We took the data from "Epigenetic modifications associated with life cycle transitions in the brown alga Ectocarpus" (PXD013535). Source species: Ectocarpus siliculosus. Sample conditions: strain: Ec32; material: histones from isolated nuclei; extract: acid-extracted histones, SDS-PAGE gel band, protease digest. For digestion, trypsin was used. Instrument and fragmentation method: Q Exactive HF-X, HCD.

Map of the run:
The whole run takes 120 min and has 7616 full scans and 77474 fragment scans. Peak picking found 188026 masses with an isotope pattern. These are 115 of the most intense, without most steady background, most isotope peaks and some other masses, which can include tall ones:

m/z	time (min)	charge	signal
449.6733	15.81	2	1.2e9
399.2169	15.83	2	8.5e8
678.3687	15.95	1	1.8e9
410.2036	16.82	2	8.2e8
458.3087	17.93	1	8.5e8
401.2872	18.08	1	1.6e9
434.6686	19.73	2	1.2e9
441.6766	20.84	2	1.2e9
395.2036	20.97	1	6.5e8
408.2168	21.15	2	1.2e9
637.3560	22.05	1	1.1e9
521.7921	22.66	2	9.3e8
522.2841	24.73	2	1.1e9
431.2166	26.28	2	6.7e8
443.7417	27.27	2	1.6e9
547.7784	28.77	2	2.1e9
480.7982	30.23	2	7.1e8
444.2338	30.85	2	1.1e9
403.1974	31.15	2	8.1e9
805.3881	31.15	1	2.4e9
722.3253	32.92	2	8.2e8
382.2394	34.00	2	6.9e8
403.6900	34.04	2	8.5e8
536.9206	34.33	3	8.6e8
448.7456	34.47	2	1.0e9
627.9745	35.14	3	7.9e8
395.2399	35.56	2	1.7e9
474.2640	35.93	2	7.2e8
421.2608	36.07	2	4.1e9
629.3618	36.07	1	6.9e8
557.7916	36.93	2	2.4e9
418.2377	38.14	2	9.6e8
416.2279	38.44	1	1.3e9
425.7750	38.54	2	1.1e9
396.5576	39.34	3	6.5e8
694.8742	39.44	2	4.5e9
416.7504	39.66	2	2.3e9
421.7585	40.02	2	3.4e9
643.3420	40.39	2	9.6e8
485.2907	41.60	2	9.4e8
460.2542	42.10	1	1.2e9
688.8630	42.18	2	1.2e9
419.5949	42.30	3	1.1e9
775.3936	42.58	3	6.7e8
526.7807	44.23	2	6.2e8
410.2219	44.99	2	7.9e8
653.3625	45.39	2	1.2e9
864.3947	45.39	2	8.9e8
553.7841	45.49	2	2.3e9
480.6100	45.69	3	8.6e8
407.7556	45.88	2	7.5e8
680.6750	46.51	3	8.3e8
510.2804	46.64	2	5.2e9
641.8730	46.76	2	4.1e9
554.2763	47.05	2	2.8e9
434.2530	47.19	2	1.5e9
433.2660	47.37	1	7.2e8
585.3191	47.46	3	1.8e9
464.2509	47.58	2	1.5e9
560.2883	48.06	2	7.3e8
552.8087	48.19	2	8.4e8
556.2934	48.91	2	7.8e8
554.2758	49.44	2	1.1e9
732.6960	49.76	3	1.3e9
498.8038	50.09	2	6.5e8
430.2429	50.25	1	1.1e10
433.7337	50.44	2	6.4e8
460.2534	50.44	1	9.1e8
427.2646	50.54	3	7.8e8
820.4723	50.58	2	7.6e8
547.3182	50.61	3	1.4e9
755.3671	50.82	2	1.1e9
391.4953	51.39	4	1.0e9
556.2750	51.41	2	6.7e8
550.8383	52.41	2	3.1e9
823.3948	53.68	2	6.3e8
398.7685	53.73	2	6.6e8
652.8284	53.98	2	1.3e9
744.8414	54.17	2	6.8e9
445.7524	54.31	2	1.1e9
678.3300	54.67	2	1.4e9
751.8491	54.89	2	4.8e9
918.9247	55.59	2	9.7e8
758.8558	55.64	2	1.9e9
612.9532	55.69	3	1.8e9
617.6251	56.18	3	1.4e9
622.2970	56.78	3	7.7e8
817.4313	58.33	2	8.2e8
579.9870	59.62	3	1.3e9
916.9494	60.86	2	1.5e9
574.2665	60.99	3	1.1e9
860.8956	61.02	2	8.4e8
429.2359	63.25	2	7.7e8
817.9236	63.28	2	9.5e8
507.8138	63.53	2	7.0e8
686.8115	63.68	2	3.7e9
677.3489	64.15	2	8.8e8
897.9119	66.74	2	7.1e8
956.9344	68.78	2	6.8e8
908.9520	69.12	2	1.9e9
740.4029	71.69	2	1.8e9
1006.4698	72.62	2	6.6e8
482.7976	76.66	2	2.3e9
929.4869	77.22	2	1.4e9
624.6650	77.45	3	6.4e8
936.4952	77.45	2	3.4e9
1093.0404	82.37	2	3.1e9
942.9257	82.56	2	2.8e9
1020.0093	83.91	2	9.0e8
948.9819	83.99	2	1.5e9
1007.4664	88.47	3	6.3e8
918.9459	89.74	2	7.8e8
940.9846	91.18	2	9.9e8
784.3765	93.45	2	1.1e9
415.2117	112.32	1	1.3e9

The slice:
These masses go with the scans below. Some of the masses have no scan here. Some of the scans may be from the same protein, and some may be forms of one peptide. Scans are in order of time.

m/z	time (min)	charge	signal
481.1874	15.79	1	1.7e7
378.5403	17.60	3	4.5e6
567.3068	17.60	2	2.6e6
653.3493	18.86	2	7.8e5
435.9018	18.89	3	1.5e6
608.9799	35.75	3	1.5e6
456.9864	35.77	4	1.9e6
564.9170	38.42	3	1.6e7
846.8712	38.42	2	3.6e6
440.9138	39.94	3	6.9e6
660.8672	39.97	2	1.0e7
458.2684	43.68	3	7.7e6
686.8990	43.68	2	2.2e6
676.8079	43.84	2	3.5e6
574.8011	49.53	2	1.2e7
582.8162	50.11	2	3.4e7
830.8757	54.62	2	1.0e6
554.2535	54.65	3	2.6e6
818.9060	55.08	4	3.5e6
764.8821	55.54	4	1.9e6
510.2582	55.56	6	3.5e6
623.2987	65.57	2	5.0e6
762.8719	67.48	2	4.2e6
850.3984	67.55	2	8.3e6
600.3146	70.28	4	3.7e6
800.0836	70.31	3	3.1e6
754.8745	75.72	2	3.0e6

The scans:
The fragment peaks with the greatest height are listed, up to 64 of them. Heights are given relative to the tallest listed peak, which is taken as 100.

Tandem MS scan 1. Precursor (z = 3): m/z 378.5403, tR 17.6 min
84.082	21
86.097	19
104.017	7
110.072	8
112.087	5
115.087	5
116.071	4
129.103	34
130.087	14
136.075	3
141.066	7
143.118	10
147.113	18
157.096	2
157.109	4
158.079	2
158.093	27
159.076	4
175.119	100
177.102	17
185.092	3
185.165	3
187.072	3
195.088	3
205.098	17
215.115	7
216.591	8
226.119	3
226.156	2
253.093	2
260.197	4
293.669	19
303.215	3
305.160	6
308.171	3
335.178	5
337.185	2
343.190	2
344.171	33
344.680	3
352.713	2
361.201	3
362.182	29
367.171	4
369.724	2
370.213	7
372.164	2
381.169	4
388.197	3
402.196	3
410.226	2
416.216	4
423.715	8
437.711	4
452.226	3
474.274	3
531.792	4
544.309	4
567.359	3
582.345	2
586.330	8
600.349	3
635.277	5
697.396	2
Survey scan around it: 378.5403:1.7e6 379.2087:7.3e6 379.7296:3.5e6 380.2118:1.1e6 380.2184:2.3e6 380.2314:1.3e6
Labelled peaks:
147.113	y1
260.197	y2
567.359	y5
352.713	y6 2+
410.226	y7 2+
474.274	y8 2+
531.792	y9 2+
187.072	b2
381.169	b7 2+
437.711	b8 2+
129.103	y1-H2O
130.087	y1-NH3
372.164	b7-H2O 2+
159.076	a2
84.082	imm K-NH3
86.097	imm L/I
110.072	imm H
Ranked matches:
1) ADKDHGHLLK | confident
Source protein: Serine/threonine-protein phosphatase (PP, D8LS29)

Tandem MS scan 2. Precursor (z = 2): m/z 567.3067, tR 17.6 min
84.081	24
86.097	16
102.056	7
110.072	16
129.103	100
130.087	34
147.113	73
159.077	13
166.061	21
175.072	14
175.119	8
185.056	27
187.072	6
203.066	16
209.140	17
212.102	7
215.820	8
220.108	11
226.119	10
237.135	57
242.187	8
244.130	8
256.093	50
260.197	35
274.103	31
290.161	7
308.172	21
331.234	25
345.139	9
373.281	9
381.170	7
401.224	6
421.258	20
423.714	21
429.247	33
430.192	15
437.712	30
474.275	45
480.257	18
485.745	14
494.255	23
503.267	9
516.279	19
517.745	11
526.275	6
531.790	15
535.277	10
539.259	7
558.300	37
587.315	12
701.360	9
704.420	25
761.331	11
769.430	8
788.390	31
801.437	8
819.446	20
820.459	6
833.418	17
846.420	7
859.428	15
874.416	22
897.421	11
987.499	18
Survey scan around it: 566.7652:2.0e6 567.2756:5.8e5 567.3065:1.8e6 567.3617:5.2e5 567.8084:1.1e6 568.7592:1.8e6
The same neutral mass as scan 1, at another charge and at about the same time. Recurring here: scan 1's b2, b7 2+, b8 2+, y1, y2, y8 2+ and y9 2+.
Labelled peaks:
147.113	y1
260.197	y2
373.281	y3
704.420	y6
819.446	y7
474.275	y8 2+
531.790	y9 2+
187.072	b2
430.192	b4
761.331	b7
381.170	b7 2+
874.416	b8
437.712	b8 2+
987.499	b9
494.255	b9 2+
129.103	y1-H2O
130.087	y1-NH3
242.187	y2-H2O
801.437	y7-H2O
401.224	y7-H2O 2+
485.745	b9-NH3 2+
159.077	a2
846.420	a8
558.300	precursor-H2O 2+
308.172	internal GHL
421.258	internal GHLL
84.081	imm K-NH3
86.097	imm L/I
110.072	imm H
Ranked matches:
1) ADKDHGHLLK | confident
Source protein: Serine/threonine-protein phosphatase (PP, D8LS29)

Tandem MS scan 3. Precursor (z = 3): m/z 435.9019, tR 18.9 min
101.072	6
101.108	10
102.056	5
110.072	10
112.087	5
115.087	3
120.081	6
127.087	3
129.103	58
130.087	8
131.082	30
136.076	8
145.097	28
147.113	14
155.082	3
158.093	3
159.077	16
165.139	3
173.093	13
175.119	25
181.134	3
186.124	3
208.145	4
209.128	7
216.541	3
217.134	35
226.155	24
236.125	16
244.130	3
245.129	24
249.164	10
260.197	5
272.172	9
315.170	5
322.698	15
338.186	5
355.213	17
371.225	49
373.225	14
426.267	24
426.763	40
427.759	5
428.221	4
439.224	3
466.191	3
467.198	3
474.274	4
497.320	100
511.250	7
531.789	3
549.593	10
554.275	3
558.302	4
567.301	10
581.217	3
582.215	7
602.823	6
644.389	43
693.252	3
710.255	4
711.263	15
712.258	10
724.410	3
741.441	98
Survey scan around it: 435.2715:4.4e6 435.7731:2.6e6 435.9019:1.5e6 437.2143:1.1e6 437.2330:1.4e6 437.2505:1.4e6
Compared with scan 1, the neutral mass is about 172.08 Da heavier. Recurring here: that scan's y1, y2, y8 2+ and y9 2+.
Labelled peaks:
147.113	y1
260.197	y2
474.274	y8 2+
531.789	y9 2+
567.301	y10 2+
602.823	y11 2+
173.093	b2
244.130	b3
129.103	y1-H2O
130.087	y1-NH3
558.302	y10-H2O 2+
155.082	b2-H2O
145.097	a2
101.108	imm K
110.072	imm H
Ranked matches:
1) TAADKDHGHLLK | fairly confident
Source protein: Serine/threonine-protein phosphatase (PP, D8LS29)

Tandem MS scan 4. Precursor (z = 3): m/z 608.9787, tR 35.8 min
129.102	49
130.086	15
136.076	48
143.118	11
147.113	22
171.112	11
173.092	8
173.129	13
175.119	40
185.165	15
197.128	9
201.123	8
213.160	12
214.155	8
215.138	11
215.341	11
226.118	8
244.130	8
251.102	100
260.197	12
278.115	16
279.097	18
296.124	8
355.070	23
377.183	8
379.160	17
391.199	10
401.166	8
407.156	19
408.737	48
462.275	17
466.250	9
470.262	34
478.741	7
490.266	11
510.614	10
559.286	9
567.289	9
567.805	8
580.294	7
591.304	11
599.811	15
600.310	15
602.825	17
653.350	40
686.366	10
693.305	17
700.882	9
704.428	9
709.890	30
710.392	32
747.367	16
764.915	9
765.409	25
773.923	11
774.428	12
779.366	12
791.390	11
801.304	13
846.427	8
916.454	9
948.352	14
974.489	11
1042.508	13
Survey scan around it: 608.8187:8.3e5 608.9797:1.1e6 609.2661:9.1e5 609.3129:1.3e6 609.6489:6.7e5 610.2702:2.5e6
Against scan 3, the neutral mass is about 519.23 Da heavier. Recurring here: that scan's y1, y2 and y11 2+.
Labelled peaks:
147.113	y1
260.197	y2
602.825	y11 2+
653.350	y12 2+
709.890	y13 2+
773.923	y14 2+
279.097	b2
407.156	b3
129.102	y1-H2O
130.086	y1-NH3
700.882	y13-H2O 2+
764.915	y14-H2O 2+
765.409	y14-NH3 2+
251.102	a2
379.160	a3
226.118	internal TAA-H2O
244.130	internal TAA
136.076	imm Y
710.392	y13 2+ isotope
774.428	y14 2+ isotope
Ranked matches:
1) DYQLTAADKDHGHLLK | fairly confident
Source protein: Serine/threonine-protein phosphatase (PP, D8LS29)

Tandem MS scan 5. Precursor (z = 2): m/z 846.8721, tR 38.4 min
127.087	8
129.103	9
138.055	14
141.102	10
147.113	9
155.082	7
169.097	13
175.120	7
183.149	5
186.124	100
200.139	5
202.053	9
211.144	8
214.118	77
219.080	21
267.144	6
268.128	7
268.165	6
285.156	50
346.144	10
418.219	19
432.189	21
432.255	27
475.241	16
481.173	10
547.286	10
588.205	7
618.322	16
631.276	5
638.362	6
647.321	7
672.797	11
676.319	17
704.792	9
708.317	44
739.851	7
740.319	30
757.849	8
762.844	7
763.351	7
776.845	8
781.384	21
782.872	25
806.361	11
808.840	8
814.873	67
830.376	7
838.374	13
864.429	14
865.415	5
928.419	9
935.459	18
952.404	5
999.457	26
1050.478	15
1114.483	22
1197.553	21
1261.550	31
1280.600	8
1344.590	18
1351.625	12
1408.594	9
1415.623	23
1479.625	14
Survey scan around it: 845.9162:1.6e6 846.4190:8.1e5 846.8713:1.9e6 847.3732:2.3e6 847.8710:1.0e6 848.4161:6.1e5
Labelled peaks:
147.113	y1
432.255	y3
547.286	y4
618.322	y5
781.384	y6
928.419	y7
999.457	y8
1114.483	y9
1261.550	y10
631.276	y10 2+
1408.594	y11
704.792	y11 2+
1479.625	y12
740.319	y12 2+
214.118	b2
285.156	b3
432.189	b4
129.103	y1-H2O
935.459	y8-CH4SO
1050.478	y9-CH4SO
1197.553	y10-CH4SO
1344.590	y11-CH4SO
672.797	y11-CH4SO 2+
1415.623	y12-CH4SO
708.317	y12-CH4SO 2+
267.144	b3-H2O
268.128	b3-NH3
186.124	a2
814.873	precursor-CH4SO 2+
219.080	internal AM[Oxidation]
481.173	internal AM[Oxidation]FD
Ranked matches:
1) NVAM[Oxidation]FDAM[Oxidation]YADREK | confident
Source protein: Serine/threonine-protein phosphatase (PP, D8LS29)

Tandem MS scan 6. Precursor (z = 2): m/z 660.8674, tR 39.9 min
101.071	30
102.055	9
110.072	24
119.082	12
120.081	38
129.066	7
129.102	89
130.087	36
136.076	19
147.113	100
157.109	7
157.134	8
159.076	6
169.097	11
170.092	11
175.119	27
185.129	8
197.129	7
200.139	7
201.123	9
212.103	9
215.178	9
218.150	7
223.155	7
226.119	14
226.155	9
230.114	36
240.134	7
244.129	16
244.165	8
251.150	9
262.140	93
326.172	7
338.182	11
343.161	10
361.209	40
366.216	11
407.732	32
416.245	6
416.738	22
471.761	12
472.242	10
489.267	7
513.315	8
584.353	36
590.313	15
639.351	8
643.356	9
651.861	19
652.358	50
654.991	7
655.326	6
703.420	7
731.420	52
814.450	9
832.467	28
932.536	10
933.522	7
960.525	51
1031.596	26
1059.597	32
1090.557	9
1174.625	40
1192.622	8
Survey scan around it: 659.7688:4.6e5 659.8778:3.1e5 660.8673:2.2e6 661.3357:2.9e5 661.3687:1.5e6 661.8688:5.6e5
Labelled peaks:
147.113	y1
262.140	y2
361.209	y3
489.267	y4
590.313	y5
513.315	b5
584.353	b6
731.420	b7
366.216	b7 2+
832.467	b8
416.738	b8 2+
960.525	b9
1059.597	b10
1174.625	b11
129.102	y1-H2O
130.087	y1-NH3
244.129	y2-H2O
472.242	y4-NH3
407.732	b8-H2O 2+
471.761	b9-H2O 2+
932.536	a9
1031.596	a10
651.861	precursor-H2O 2+
652.358	precursor-NH3 2+
157.134	internal AL-CO
185.129	internal AL
212.103	internal TQ-H2O
230.114	internal TQ
343.161	internal QVD
101.071	imm Q
120.081	imm F
Ranked matches:
1) RALTAAFTQVDK | confident
Source protein: Serine/threonine-protein phosphatase (PP, D8LS29)

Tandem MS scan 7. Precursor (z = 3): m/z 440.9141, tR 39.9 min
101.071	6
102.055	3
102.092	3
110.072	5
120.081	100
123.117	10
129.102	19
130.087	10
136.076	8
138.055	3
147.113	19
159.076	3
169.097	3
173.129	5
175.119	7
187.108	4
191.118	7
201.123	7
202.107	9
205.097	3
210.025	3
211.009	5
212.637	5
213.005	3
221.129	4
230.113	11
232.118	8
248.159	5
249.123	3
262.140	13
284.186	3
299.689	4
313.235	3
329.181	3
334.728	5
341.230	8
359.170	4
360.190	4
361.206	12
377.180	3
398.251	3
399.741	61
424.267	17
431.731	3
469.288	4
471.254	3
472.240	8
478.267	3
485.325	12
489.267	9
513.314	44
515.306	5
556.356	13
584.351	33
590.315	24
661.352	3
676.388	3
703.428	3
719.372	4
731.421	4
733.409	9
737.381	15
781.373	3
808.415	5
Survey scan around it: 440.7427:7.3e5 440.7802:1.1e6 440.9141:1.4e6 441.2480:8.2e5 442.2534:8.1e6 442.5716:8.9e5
Same neutral mass as scan 6, at another charge and at about the same time. Shared peaks include scan 6's b5, b6, b7, y1, y2, y3, y4 and y5.
Labelled peaks:
147.113	y1
262.140	y2
361.206	y3
489.267	y4
590.315	y5
737.381	y6
808.415	y7
341.230	b3
513.314	b5
584.351	b6
731.421	b7
129.102	y1-H2O
130.087	y1-NH3
471.254	y4-H2O
472.240	y4-NH3
719.372	y6-H2O
360.190	y6-H2O 2+
424.267	b4-H2O
212.637	b4-H2O 2+
248.159	b5-H2O 2+
313.235	a3
556.356	a6
703.428	a7
221.129	internal FT-CO
230.113	internal TQ
249.123	internal FT
329.181	internal TQV
359.170	internal FTQ-H2O
377.180	internal FTQ
101.071	imm Q
120.081	imm F
Ranked matches:
1) RALTAAFTQVDK | confident
Source protein: Serine/threonine-protein phosphatase (PP, D8LS29)

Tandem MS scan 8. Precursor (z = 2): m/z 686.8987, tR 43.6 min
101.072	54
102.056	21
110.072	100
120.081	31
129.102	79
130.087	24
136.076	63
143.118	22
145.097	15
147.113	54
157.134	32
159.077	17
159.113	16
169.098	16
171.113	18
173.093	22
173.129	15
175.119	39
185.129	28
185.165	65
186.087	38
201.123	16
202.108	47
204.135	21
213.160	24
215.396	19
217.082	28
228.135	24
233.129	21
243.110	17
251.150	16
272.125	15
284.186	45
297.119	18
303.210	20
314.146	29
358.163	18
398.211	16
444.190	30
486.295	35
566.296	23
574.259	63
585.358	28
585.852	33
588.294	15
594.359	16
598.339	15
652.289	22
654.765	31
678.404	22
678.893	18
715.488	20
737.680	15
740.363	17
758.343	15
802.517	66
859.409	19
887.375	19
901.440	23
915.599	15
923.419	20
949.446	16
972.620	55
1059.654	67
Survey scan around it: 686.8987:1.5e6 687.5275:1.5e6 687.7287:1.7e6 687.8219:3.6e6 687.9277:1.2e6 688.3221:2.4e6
Labelled peaks:
147.113	y1
715.488	y6
802.517	y7
915.599	y8
972.620	y9
1059.654	y10
594.359	y11 2+
186.087	b2
314.146	b3
129.102	y1-H2O
130.087	y1-NH3
585.358	y11-H2O 2+
585.852	y11-NH3 2+
297.119	b3-NH3
101.072	imm Q
Ranked matches:
1) ANQSGLSSLVLRK | confident
Source protein: Serine/threonine-protein phosphatase (PP, D8LS29)

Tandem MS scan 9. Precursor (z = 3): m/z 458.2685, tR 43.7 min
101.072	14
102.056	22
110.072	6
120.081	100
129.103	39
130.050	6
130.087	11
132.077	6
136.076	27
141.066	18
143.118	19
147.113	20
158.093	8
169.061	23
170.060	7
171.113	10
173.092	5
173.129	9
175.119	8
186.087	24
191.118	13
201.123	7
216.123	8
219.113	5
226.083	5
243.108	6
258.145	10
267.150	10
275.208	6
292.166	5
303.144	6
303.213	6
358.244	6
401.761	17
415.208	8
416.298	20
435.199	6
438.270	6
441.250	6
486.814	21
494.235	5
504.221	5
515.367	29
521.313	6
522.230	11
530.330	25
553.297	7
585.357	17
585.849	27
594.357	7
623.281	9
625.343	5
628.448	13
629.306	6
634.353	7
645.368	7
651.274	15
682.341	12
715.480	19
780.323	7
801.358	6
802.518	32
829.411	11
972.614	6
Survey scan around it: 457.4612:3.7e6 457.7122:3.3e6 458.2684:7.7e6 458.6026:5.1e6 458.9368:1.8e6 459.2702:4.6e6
The same neutral mass as scan 8, in a different charge state and at about the same time. Recurring here: that scan's b2, y1, y6, y7, y9 and y11 2+.
Labelled peaks:
147.113	y1
303.213	y2
416.298	y3
515.367	y4
628.448	y5
715.480	y6
358.244	y6 2+
802.518	y7
401.761	y7 2+
972.614	y9
486.814	y9 2+
530.330	y10 2+
594.357	y11 2+
186.087	b2
129.103	y1-H2O
130.087	y1-NH3
585.357	y11-H2O 2+
585.849	y11-NH3 2+
169.061	b2-NH3
158.093	a2
258.145	internal SGL
101.072	imm Q
Ranked matches:
1) ANQSGLSSLVLRK | confident
Source protein: Serine/threonine-protein phosphatase (PP, D8LS29)

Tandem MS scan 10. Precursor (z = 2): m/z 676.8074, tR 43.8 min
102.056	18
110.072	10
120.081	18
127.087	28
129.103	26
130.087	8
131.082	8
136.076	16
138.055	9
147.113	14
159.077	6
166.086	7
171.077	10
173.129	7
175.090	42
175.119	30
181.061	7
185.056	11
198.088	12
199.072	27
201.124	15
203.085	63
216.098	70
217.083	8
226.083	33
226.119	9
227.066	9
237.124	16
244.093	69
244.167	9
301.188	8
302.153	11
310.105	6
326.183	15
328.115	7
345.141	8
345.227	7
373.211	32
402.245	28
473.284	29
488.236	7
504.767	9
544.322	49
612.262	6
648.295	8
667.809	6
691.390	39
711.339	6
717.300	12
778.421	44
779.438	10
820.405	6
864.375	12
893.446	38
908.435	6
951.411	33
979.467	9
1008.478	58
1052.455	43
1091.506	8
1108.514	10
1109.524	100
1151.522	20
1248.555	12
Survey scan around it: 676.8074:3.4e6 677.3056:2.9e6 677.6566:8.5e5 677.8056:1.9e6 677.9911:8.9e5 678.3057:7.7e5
Labelled peaks:
175.119	y1
345.227	y3
402.245	y4
473.284	y5
544.322	y6
691.390	y7
778.421	y8
893.446	y9
1008.478	y10
1109.524	y11
244.093	b2
345.141	b3
1091.506	y11-H2O
226.083	b2-H2O
227.066	b2-NH3
328.115	b3-NH3
216.098	a2
667.809	precursor-H2O 2+
199.072	internal TD-H2O
217.083	internal TD
102.056	imm E
120.081	imm F
Ranked matches:
1) NETDDSFAAGGIR | confident
Source protein: Serine/threonine-protein phosphatase (PP, D8LS29)

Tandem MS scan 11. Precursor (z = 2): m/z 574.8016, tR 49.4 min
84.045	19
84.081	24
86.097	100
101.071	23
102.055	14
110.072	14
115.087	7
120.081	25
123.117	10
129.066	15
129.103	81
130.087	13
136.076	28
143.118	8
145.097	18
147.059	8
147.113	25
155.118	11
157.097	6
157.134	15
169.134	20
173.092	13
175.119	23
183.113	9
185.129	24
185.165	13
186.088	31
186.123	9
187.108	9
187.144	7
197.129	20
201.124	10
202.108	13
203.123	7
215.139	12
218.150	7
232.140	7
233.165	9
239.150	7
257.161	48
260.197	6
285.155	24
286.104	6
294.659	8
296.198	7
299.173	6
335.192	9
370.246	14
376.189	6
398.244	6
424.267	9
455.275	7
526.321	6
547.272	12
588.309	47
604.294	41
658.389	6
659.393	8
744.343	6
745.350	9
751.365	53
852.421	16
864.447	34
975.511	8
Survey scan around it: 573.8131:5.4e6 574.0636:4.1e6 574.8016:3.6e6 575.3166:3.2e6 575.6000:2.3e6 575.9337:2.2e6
Labelled peaks:
147.113	y1
335.192	y3
547.272	y5
604.294	y6
751.365	y7
376.189	y7 2+
864.447	y8
129.066	b2
186.088	b3
285.155	b4
398.244	b5
129.103	y1-H2O
130.087	y1-NH3
101.071	a2
257.161	a4
370.246	a5
84.081	imm K-NH3
86.097	imm L/I
120.081	imm F
Ranked matches:
1) GAGVLFGPDSTK | confident
Source protein: Serine/threonine-protein phosphatase (PP, D8LS29)

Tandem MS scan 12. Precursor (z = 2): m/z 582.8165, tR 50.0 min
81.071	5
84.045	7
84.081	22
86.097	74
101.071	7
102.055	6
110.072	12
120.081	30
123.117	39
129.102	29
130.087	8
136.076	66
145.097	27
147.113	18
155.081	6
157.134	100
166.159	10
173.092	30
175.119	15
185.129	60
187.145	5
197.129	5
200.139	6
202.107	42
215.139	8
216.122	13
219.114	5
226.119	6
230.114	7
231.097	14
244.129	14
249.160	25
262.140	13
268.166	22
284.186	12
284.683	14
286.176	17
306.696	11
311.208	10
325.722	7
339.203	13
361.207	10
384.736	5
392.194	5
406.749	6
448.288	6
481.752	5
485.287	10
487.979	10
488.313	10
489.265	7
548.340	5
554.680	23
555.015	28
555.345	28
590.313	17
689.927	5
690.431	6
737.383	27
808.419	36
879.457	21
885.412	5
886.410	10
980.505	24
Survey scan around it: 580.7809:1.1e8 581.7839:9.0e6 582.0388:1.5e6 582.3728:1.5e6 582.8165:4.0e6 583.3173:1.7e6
Compared with scan 6, this peptide measures about 156.10 Da lighter. Recurring here: scan 6's y1, y2, y3, y4 and y5.
Labelled peaks:
147.113	y1
262.140	y2
361.207	y3
489.265	y4
590.313	y5
737.383	y6
808.419	y7
879.457	y8
980.505	y9
185.129	b2
286.176	b3
129.102	y1-H2O
130.087	y1-NH3
244.129	y2-H2O
481.752	y9-H2O 2+
268.166	b3-H2O
339.203	b4-H2O
157.134	a2
145.097	internal TA-CO
155.081	internal TA-H2O
173.092	internal TA
187.145	internal LT-CO
197.129	internal LT-H2O
215.139	internal LT
219.114	internal AF
230.114	internal TQ
84.045	imm Q-NH3
84.081	imm K-NH3
86.097	imm L/I
101.071	imm Q
120.081	imm F
Ranked matches:
1) ALTAAFTQVDK | confident
Source protein: Serine/threonine-protein phosphatase (PP, D8LS29)

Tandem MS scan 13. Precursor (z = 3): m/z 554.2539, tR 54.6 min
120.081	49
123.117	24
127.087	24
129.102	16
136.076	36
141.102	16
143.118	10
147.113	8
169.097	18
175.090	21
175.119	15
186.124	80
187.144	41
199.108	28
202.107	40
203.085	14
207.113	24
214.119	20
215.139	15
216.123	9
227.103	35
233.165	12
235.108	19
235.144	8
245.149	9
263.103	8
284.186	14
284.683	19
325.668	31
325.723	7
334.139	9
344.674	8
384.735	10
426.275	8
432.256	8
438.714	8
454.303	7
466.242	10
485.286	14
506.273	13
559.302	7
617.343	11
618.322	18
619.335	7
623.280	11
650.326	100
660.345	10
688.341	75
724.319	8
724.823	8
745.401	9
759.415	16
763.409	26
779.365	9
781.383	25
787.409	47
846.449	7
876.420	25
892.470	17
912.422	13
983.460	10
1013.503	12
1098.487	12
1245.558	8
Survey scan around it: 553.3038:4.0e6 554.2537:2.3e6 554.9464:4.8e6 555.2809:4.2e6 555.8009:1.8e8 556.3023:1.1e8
Against scan 5, the neutral mass is about 31.99 Da lighter. The peaks in common include scan 5's b2, y1, y3, y5 and y6. Moved by the same mass, divided by the ion's charge: that scan's y12 2+ to 724.319.
Labelled peaks:
147.113	y1
432.256	y3
618.322	y5
781.383	y6
912.422	y7
983.460	y8
1098.487	y9
1245.558	y10
623.280	y10 2+
724.319	y12 2+
214.119	b2
129.102	y1-H2O
186.124	a2
334.139	internal FDA
120.081	imm F
136.076	imm Y
724.823	y12 2+ isotope
Ranked matches:
1) NVAMFDAMYADREK | confident
Source protein: Serine/threonine-protein phosphatase (PP, D8LS29)

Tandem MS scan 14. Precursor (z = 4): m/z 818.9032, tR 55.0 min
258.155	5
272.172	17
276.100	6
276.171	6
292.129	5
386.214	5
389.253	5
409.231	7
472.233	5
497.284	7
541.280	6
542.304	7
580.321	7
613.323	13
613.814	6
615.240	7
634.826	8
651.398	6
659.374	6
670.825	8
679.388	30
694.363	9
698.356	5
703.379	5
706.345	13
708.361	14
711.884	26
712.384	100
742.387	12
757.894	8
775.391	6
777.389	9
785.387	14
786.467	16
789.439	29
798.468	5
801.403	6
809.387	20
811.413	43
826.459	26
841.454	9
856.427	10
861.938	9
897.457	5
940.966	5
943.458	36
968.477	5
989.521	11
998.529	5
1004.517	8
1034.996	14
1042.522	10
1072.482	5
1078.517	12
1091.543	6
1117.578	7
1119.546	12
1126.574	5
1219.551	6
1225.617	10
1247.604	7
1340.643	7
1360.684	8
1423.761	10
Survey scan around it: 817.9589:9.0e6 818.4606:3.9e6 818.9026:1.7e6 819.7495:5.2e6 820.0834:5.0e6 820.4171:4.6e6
Labelled peaks:
272.172	y2
386.214	y3
1225.617	b10
706.345	b11 2+
712.384	b6-H2O
Ranked matches:
1) DLRTIMHC[Propionamide]ALWSDPDLSPSLPNPQQNPR | doubtful
Source protein: Serine/threonine-protein phosphatase (PP, D8LS29), if the peptide is right

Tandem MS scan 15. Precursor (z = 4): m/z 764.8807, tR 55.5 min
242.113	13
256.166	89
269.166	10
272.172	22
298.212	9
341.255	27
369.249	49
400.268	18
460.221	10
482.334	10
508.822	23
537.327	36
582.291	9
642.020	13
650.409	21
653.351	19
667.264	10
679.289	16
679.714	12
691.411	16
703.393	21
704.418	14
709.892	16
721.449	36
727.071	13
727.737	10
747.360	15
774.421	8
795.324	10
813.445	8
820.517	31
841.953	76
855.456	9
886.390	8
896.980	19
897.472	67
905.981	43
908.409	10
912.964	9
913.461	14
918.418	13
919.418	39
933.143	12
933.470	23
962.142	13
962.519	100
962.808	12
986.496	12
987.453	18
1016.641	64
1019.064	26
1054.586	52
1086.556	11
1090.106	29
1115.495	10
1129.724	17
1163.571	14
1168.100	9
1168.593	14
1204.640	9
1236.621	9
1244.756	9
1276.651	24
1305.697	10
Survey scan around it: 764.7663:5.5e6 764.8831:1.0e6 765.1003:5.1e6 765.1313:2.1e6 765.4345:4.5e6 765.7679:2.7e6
Labelled peaks:
704.418	y6
1204.640	y11
1305.697	y12
653.351	y12 2+
709.892	y13 2+
855.456	y15 2+
912.964	y16 2+
986.496	y17 2+
1086.556	y19 2+
1168.100	y20 2+
1236.621	y21 2+
933.143	y24 3+
962.142	y25 3+
242.113	b3-H2O
918.418	b16-NH3 2+
913.461	y16 2+ isotope
933.470	y24 3+ isotope
1168.593	y20 2+ isotope
Ranked matches:
1) ATSPEVHYTVFDYQLTAADKDHGHLLK | fairly confident
Source protein: Serine/threonine-protein phosphatase (PP, D8LS29)

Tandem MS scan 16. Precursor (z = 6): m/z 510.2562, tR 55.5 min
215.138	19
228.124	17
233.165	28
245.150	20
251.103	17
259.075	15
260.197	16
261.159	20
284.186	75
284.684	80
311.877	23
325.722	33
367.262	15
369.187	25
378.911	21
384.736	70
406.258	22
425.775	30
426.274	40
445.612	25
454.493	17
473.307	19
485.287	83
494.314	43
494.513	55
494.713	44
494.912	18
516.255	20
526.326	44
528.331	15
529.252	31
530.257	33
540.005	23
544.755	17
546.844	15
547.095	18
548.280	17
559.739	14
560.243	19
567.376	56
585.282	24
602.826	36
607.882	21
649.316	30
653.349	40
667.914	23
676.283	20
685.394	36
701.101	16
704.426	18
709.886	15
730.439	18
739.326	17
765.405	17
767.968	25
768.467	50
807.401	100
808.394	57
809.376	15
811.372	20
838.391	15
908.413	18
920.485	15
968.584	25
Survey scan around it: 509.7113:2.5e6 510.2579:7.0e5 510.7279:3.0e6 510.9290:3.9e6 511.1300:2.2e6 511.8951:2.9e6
Same neutral mass as scan 15, at another charge and at about the same time. Shared peaks include scan 15's y6, y12 2+ and y13 2+.
Labelled peaks:
260.197	y2
284.186	y5 2+
704.426	y6
602.826	y11 2+
653.349	y12 2+
709.886	y13 2+
585.282	b6
765.405	y14-NH3 2+
811.372	b14-NH3 2+
Ranked matches:
1) ATSPEVHYTVFDYQLTAADKDHGHLLK | fairly confident
Source protein: Serine/threonine-protein phosphatase (PP, D8LS29)

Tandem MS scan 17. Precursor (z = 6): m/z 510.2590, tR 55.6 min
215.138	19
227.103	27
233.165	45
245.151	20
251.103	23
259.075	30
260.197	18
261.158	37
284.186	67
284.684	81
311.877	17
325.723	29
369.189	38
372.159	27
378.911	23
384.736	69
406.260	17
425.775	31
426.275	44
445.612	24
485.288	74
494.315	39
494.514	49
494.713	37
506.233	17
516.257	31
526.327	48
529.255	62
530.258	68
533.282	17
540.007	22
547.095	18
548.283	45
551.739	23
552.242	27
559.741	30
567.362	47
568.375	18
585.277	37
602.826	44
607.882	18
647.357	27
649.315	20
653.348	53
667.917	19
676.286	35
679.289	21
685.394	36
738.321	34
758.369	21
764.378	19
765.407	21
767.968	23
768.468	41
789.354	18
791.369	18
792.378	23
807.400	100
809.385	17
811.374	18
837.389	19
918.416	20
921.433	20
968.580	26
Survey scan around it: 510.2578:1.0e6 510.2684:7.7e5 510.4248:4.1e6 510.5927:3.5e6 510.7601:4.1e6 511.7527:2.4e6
Same precursor as scan 16 and at about the same time. Shared peaks include that scan's y2, y5 2+, y11 2+ and y12 2+.
Labelled peaks:
260.197	y2
567.362	y5
284.186	y5 2+
602.826	y11 2+
653.348	y12 2+
765.407	y14-NH3 2+
Ranked matches:
1) ATSPEVHYTVFDYQLTAADKDHGHLLK | tentative
Source protein: Serine/threonine-protein phosphatase (PP, D8LS29), if the peptide is right

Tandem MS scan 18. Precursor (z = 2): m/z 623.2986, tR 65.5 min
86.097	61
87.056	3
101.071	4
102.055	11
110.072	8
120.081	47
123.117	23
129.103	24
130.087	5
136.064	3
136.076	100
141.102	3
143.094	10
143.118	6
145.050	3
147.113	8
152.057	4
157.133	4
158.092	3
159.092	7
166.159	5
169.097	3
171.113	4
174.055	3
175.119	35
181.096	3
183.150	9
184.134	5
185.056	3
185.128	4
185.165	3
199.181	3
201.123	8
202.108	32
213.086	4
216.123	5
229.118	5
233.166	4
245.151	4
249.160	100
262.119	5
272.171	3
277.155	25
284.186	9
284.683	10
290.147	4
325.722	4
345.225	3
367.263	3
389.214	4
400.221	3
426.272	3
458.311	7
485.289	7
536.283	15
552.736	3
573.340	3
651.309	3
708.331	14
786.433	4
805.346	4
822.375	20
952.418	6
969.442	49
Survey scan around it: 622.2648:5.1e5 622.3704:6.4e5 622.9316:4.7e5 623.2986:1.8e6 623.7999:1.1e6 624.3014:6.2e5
Labelled peaks:
175.119	y1
290.147	y2
389.214	y3
536.283	y4
651.309	y5
708.331	y6
822.375	y7
969.442	y8
277.155	b2
158.092	y1-NH3
805.346	y7-NH3
952.418	y8-NH3
249.160	a2
262.119	internal FN
86.097	imm L/I
87.056	imm N
120.081	imm F
136.076	imm Y
Ranked matches:
1) YIFNGDFVDR | fairly confident
2) YLFNGDFVDR | doubtful
Source protein: Serine/threonine-protein phosphatase (PP, D8LS29)

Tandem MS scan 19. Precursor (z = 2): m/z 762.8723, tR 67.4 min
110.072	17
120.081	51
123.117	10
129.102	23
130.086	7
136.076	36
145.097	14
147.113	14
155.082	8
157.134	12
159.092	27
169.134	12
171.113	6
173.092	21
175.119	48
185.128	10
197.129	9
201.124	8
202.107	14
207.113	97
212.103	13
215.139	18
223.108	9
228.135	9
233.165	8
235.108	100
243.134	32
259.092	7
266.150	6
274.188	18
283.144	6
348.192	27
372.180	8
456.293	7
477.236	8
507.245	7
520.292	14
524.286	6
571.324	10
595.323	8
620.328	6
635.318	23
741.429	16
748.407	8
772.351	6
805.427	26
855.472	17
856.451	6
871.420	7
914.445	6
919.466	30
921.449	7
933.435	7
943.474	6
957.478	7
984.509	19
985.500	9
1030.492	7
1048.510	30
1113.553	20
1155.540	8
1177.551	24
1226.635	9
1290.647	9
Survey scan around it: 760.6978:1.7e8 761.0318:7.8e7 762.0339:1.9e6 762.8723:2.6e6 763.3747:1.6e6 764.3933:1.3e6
Labelled peaks:
175.119	y1
274.188	y2
520.292	y4
635.318	y5
748.407	y6
805.427	y7
919.466	y8
1048.510	y9
1177.551	y10
1290.647	y11
235.108	b2
348.192	b3
477.236	b4
456.293	y4-CH4SO
571.324	y5-CH4SO
741.429	y7-CH4SO
855.472	y8-CH4SO
984.509	y9-CH4SO
1030.492	y9-H2O
1113.553	y10-CH4SO
1226.635	y11-CH4SO
207.113	a2
171.113	internal GL
215.139	internal LE-CO
243.134	internal LE
259.092	internal EE
372.180	internal LEE
120.081	imm F
Ranked matches:
1) SFLEENGLDM[Oxidation]VVR | confident
Source protein: Serine/threonine-protein phosphatase (PP, D8LS29)

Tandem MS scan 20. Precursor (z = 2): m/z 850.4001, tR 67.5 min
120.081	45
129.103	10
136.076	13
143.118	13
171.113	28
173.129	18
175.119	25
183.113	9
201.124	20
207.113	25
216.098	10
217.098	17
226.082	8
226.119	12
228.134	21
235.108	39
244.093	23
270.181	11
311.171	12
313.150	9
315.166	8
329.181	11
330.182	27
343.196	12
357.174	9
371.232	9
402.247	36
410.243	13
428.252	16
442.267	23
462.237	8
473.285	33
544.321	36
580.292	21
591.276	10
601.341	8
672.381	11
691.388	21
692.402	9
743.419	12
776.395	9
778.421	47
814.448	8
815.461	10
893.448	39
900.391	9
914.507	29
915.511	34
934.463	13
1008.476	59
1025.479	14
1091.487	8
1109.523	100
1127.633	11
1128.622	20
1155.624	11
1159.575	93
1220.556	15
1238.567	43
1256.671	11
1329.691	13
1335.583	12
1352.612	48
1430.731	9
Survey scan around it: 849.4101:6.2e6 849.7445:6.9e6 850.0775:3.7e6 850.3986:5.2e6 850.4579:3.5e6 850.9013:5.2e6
Against scan 10, this peptide measures about 347.19 Da heavier. Recurring here: scan 10's y4, y5, y6, y7, y8, y9, y10 and y11. Shifted by that mass: that scan's b2 to 591.276 (b5 here).
Labelled peaks:
175.119	y1
402.247	y4
473.285	y5
544.321	y6
691.388	y7
778.421	y8
893.448	y9
1008.476	y10
1109.523	y11
1238.567	y12
1352.612	y13
235.108	b2
462.237	b4
591.276	b5
1220.556	y12-H2O
1335.583	y13-NH3
217.098	b2-H2O
330.182	b3-H2O
207.113	a2
173.129	internal SL-CO
183.113	internal SL-H2O
201.124	internal SL
216.098	internal NE-CO
226.082	internal NE-H2O
228.134	internal LN
244.093	internal NE
315.166	internal SLN
120.081	imm F
Ranked matches:
1) FSLNETDDSFAAGGIR | confident
Source protein: Serine/threonine-protein phosphatase (PP, D8LS29)
Probably mixed in: AVVTGLPQSASWQDLK (2+), giving b2 171.113, b3 270.181, b4 371.232, b5 428.252, y6 776.395, y8 934.463, y10 1159.575, y13 1430.731

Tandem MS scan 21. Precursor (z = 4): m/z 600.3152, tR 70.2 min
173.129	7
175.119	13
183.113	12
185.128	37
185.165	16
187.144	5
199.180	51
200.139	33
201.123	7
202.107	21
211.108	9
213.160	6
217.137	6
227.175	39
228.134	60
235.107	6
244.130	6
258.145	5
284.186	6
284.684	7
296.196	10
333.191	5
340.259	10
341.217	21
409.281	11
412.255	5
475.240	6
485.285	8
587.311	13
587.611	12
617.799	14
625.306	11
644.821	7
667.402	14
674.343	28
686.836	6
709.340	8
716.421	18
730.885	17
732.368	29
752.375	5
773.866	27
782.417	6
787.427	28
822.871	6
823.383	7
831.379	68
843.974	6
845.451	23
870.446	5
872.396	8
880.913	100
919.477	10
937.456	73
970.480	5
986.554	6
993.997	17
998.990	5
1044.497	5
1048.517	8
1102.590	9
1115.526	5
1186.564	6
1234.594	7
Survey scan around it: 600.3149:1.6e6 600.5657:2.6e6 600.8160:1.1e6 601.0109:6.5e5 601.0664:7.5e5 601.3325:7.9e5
Labelled peaks:
175.119	y1
475.240	y3
716.421	y5
587.311	y9 2+
644.821	y10 2+
709.340	y11 2+
773.866	y12 2+
831.379	y13 2+
880.913	y14 2+
587.611	y14 3+
937.456	y15 2+
625.306	y15 3+
993.997	y16 2+
185.128	b2
412.255	b4
822.871	y13-NH3 2+
872.396	y14-NH3 2+
185.165	internal IV-CO
200.139	internal LN-CO
213.160	internal IV
228.134	internal LN
244.130	internal DK
341.217	internal ILN
Ranked matches:
1) AILNIIVDEEDREGDKINWR | confident
Source protein: Serine/threonine-protein phosphatase (PP, D8LS29)
Probably mixed in: LLLILWEHDHEIIR (3+), giving b2 227.175, b3 340.259, y6 782.417, y7 919.477, y8 1048.517, y9 1234.594

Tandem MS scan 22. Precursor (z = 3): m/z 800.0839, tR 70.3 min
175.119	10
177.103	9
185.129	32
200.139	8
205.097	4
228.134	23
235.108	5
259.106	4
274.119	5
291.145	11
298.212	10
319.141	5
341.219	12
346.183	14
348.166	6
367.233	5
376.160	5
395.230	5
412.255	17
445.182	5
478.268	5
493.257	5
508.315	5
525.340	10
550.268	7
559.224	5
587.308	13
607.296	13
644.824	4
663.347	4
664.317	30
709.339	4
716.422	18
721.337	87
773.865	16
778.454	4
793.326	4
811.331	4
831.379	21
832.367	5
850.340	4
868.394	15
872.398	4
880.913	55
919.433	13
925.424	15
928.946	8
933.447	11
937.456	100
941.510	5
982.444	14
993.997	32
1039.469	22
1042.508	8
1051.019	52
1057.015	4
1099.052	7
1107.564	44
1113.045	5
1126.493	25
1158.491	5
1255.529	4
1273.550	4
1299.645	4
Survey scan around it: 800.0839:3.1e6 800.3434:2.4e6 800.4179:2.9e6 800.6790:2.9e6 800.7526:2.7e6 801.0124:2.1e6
The same neutral mass as scan 21, in a different charge state and at about the same time. Recurring here: that scan's y9 2+, y10 2+, y11 2+, y12 2+, y13 2+, y14 2+, y15 2+ and y16 2+.
Labelled peaks:
175.119	y1
716.422	y5
587.308	y9 2+
644.824	y10 2+
709.339	y11 2+
773.865	y12 2+
831.379	y13 2+
880.913	y14 2+
937.456	y15 2+
993.997	y16 2+
1051.019	y17 2+
1107.564	y18 2+
185.129	b2
298.212	b3
412.255	b4
525.340	b5
872.398	y14-NH3 2+
928.946	y15-NH3 2+
1042.508	y17-NH3 2+
1099.052	y18-NH3 2+
395.230	b4-NH3
508.315	b5-NH3
200.139	internal LN-CO
228.134	internal LN
341.219	internal ILN
Ranked matches:
1) AILNIIVDEEDREGDKINWR | confident
Source protein: Serine/threonine-protein phosphatase (PP, D8LS29)
Probably mixed in: GGGFGGGSSFGGGSGFSGGGFGGGGFGGGR (3+), giving b4 319.141, y4 346.183, b5 376.160, y7 607.296, y8 664.317, y9 721.337, y11 925.424, y12 982.444, y13 1039.469

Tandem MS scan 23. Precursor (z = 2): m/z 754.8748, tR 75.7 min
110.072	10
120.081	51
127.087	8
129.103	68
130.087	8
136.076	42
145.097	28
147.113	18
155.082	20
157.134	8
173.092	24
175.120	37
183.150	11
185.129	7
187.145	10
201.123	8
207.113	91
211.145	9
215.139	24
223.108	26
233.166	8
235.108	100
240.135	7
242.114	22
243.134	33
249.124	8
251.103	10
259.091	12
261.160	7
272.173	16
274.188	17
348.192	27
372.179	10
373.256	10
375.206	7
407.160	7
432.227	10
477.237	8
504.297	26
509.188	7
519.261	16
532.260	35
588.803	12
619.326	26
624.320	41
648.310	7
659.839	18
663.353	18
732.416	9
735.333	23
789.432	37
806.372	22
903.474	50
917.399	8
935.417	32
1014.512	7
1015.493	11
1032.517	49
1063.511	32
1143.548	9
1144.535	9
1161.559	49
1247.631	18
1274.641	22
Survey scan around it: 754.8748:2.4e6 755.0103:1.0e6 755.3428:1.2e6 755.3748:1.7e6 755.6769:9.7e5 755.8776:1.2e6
Against scan 19, this peptide measures about 15.99 Da lighter. The peaks in common include that scan's b2, b3, b4, y1 and y2. Moved by the same mass: scan 19's y4 to 504.297, y5 to 619.326, y6 to 732.416, y7 to 789.432, y8 to 903.474.
Labelled peaks:
175.120	y1
274.188	y2
373.256	y3
504.297	y4
619.326	y5
732.416	y6
789.432	y7
903.474	y8
1032.517	y9
1161.559	y10
1274.641	y11
235.108	b2
348.192	b3
477.237	b4
1014.512	y9-H2O
1015.493	y9-NH3
1143.548	y10-H2O
1144.535	y10-NH3
207.113	a2
215.139	internal LE-CO
233.166	internal FL-CO
243.134	internal LE
259.091	internal EE
261.160	internal FL
372.179	internal LEE
120.081	imm F
Ranked matches:
1) SFLEENGLDMVVR | confident
Source protein: Serine/threonine-protein phosphatase (PP, D8LS29)

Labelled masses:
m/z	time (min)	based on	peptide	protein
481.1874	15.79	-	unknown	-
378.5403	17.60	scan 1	ADKDHGHLLK	Serine/threonine-protein phosphatase (D8LS29)
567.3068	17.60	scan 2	ADKDHGHLLK	Serine/threonine-protein phosphatase (D8LS29)
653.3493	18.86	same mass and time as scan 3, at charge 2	TAADKDHGHLLK	Serine/threonine-protein phosphatase (D8LS29)
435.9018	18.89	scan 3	TAADKDHGHLLK	Serine/threonine-protein phosphatase (D8LS29)
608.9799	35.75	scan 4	DYQLTAADKDHGHLLK	Serine/threonine-protein phosphatase (D8LS29)
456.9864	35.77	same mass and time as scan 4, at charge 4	DYQLTAADKDHGHLLK	Serine/threonine-protein phosphatase (D8LS29)
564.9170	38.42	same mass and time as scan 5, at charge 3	NVAM[Oxidation]FDAM[Oxidation]YADREK	Serine/threonine-protein phosphatase (D8LS29)
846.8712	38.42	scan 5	NVAM[Oxidation]FDAM[Oxidation]YADREK	Serine/threonine-protein phosphatase (D8LS29)
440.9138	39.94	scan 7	RALTAAFTQVDK	Serine/threonine-protein phosphatase (D8LS29)
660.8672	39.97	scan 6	RALTAAFTQVDK	Serine/threonine-protein phosphatase (D8LS29)
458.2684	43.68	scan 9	ANQSGLSSLVLRK	Serine/threonine-protein phosphatase (D8LS29)
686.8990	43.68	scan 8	ANQSGLSSLVLRK	Serine/threonine-protein phosphatase (D8LS29)
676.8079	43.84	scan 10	NETDDSFAAGGIR	Serine/threonine-protein phosphatase (D8LS29)
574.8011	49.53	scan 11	GAGVLFGPDSTK	Serine/threonine-protein phosphatase (D8LS29)
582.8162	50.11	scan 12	ALTAAFTQVDK	Serine/threonine-protein phosphatase (D8LS29)
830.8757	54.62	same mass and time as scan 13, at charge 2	NVAMFDAMYADREK	Serine/threonine-protein phosphatase (D8LS29)
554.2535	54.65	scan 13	NVAMFDAMYADREK	Serine/threonine-protein phosphatase (D8LS29)
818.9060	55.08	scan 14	DLRTIMHC[Propionamide]ALWSDPDLSPSLPNPQQNPR (only a guess)	Serine/threonine-protein phosphatase (D8LS29), if the peptide is right
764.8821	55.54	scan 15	ATSPEVHYTVFDYQLTAADKDHGHLLK	Serine/threonine-protein phosphatase (D8LS29)
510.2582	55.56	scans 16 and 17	ATSPEVHYTVFDYQLTAADKDHGHLLK	Serine/threonine-protein phosphatase (D8LS29)
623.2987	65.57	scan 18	YIFNGDFVDR	Serine/threonine-protein phosphatase (D8LS29)
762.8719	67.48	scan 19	SFLEENGLDM[Oxidation]VVR	Serine/threonine-protein phosphatase (D8LS29)
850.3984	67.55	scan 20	FSLNETDDSFAAGGIR	Serine/threonine-protein phosphatase (D8LS29)
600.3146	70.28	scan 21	AILNIIVDEEDREGDKINWR	Serine/threonine-protein phosphatase (D8LS29)
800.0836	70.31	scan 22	AILNIIVDEEDREGDKINWR	Serine/threonine-protein phosphatase (D8LS29)
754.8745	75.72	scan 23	SFLEENGLDMVVR	Serine/threonine-protein phosphatase (D8LS29)

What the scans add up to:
- Scans 1, 2, 3, 4, 5, 6, 7, 8, 9, 10, 11, 12, 13, 15, 16, 18, 19, 20, 21, 22 and 23: 14 peptides of Serine/threonine-protein phosphatase (PP, D8LS29). These scans cover residues 170-179, 291-315, 357-412, 414-425, 452-471 and 492-505 of its 587 residues. Scans 14 and 17 may belong here too.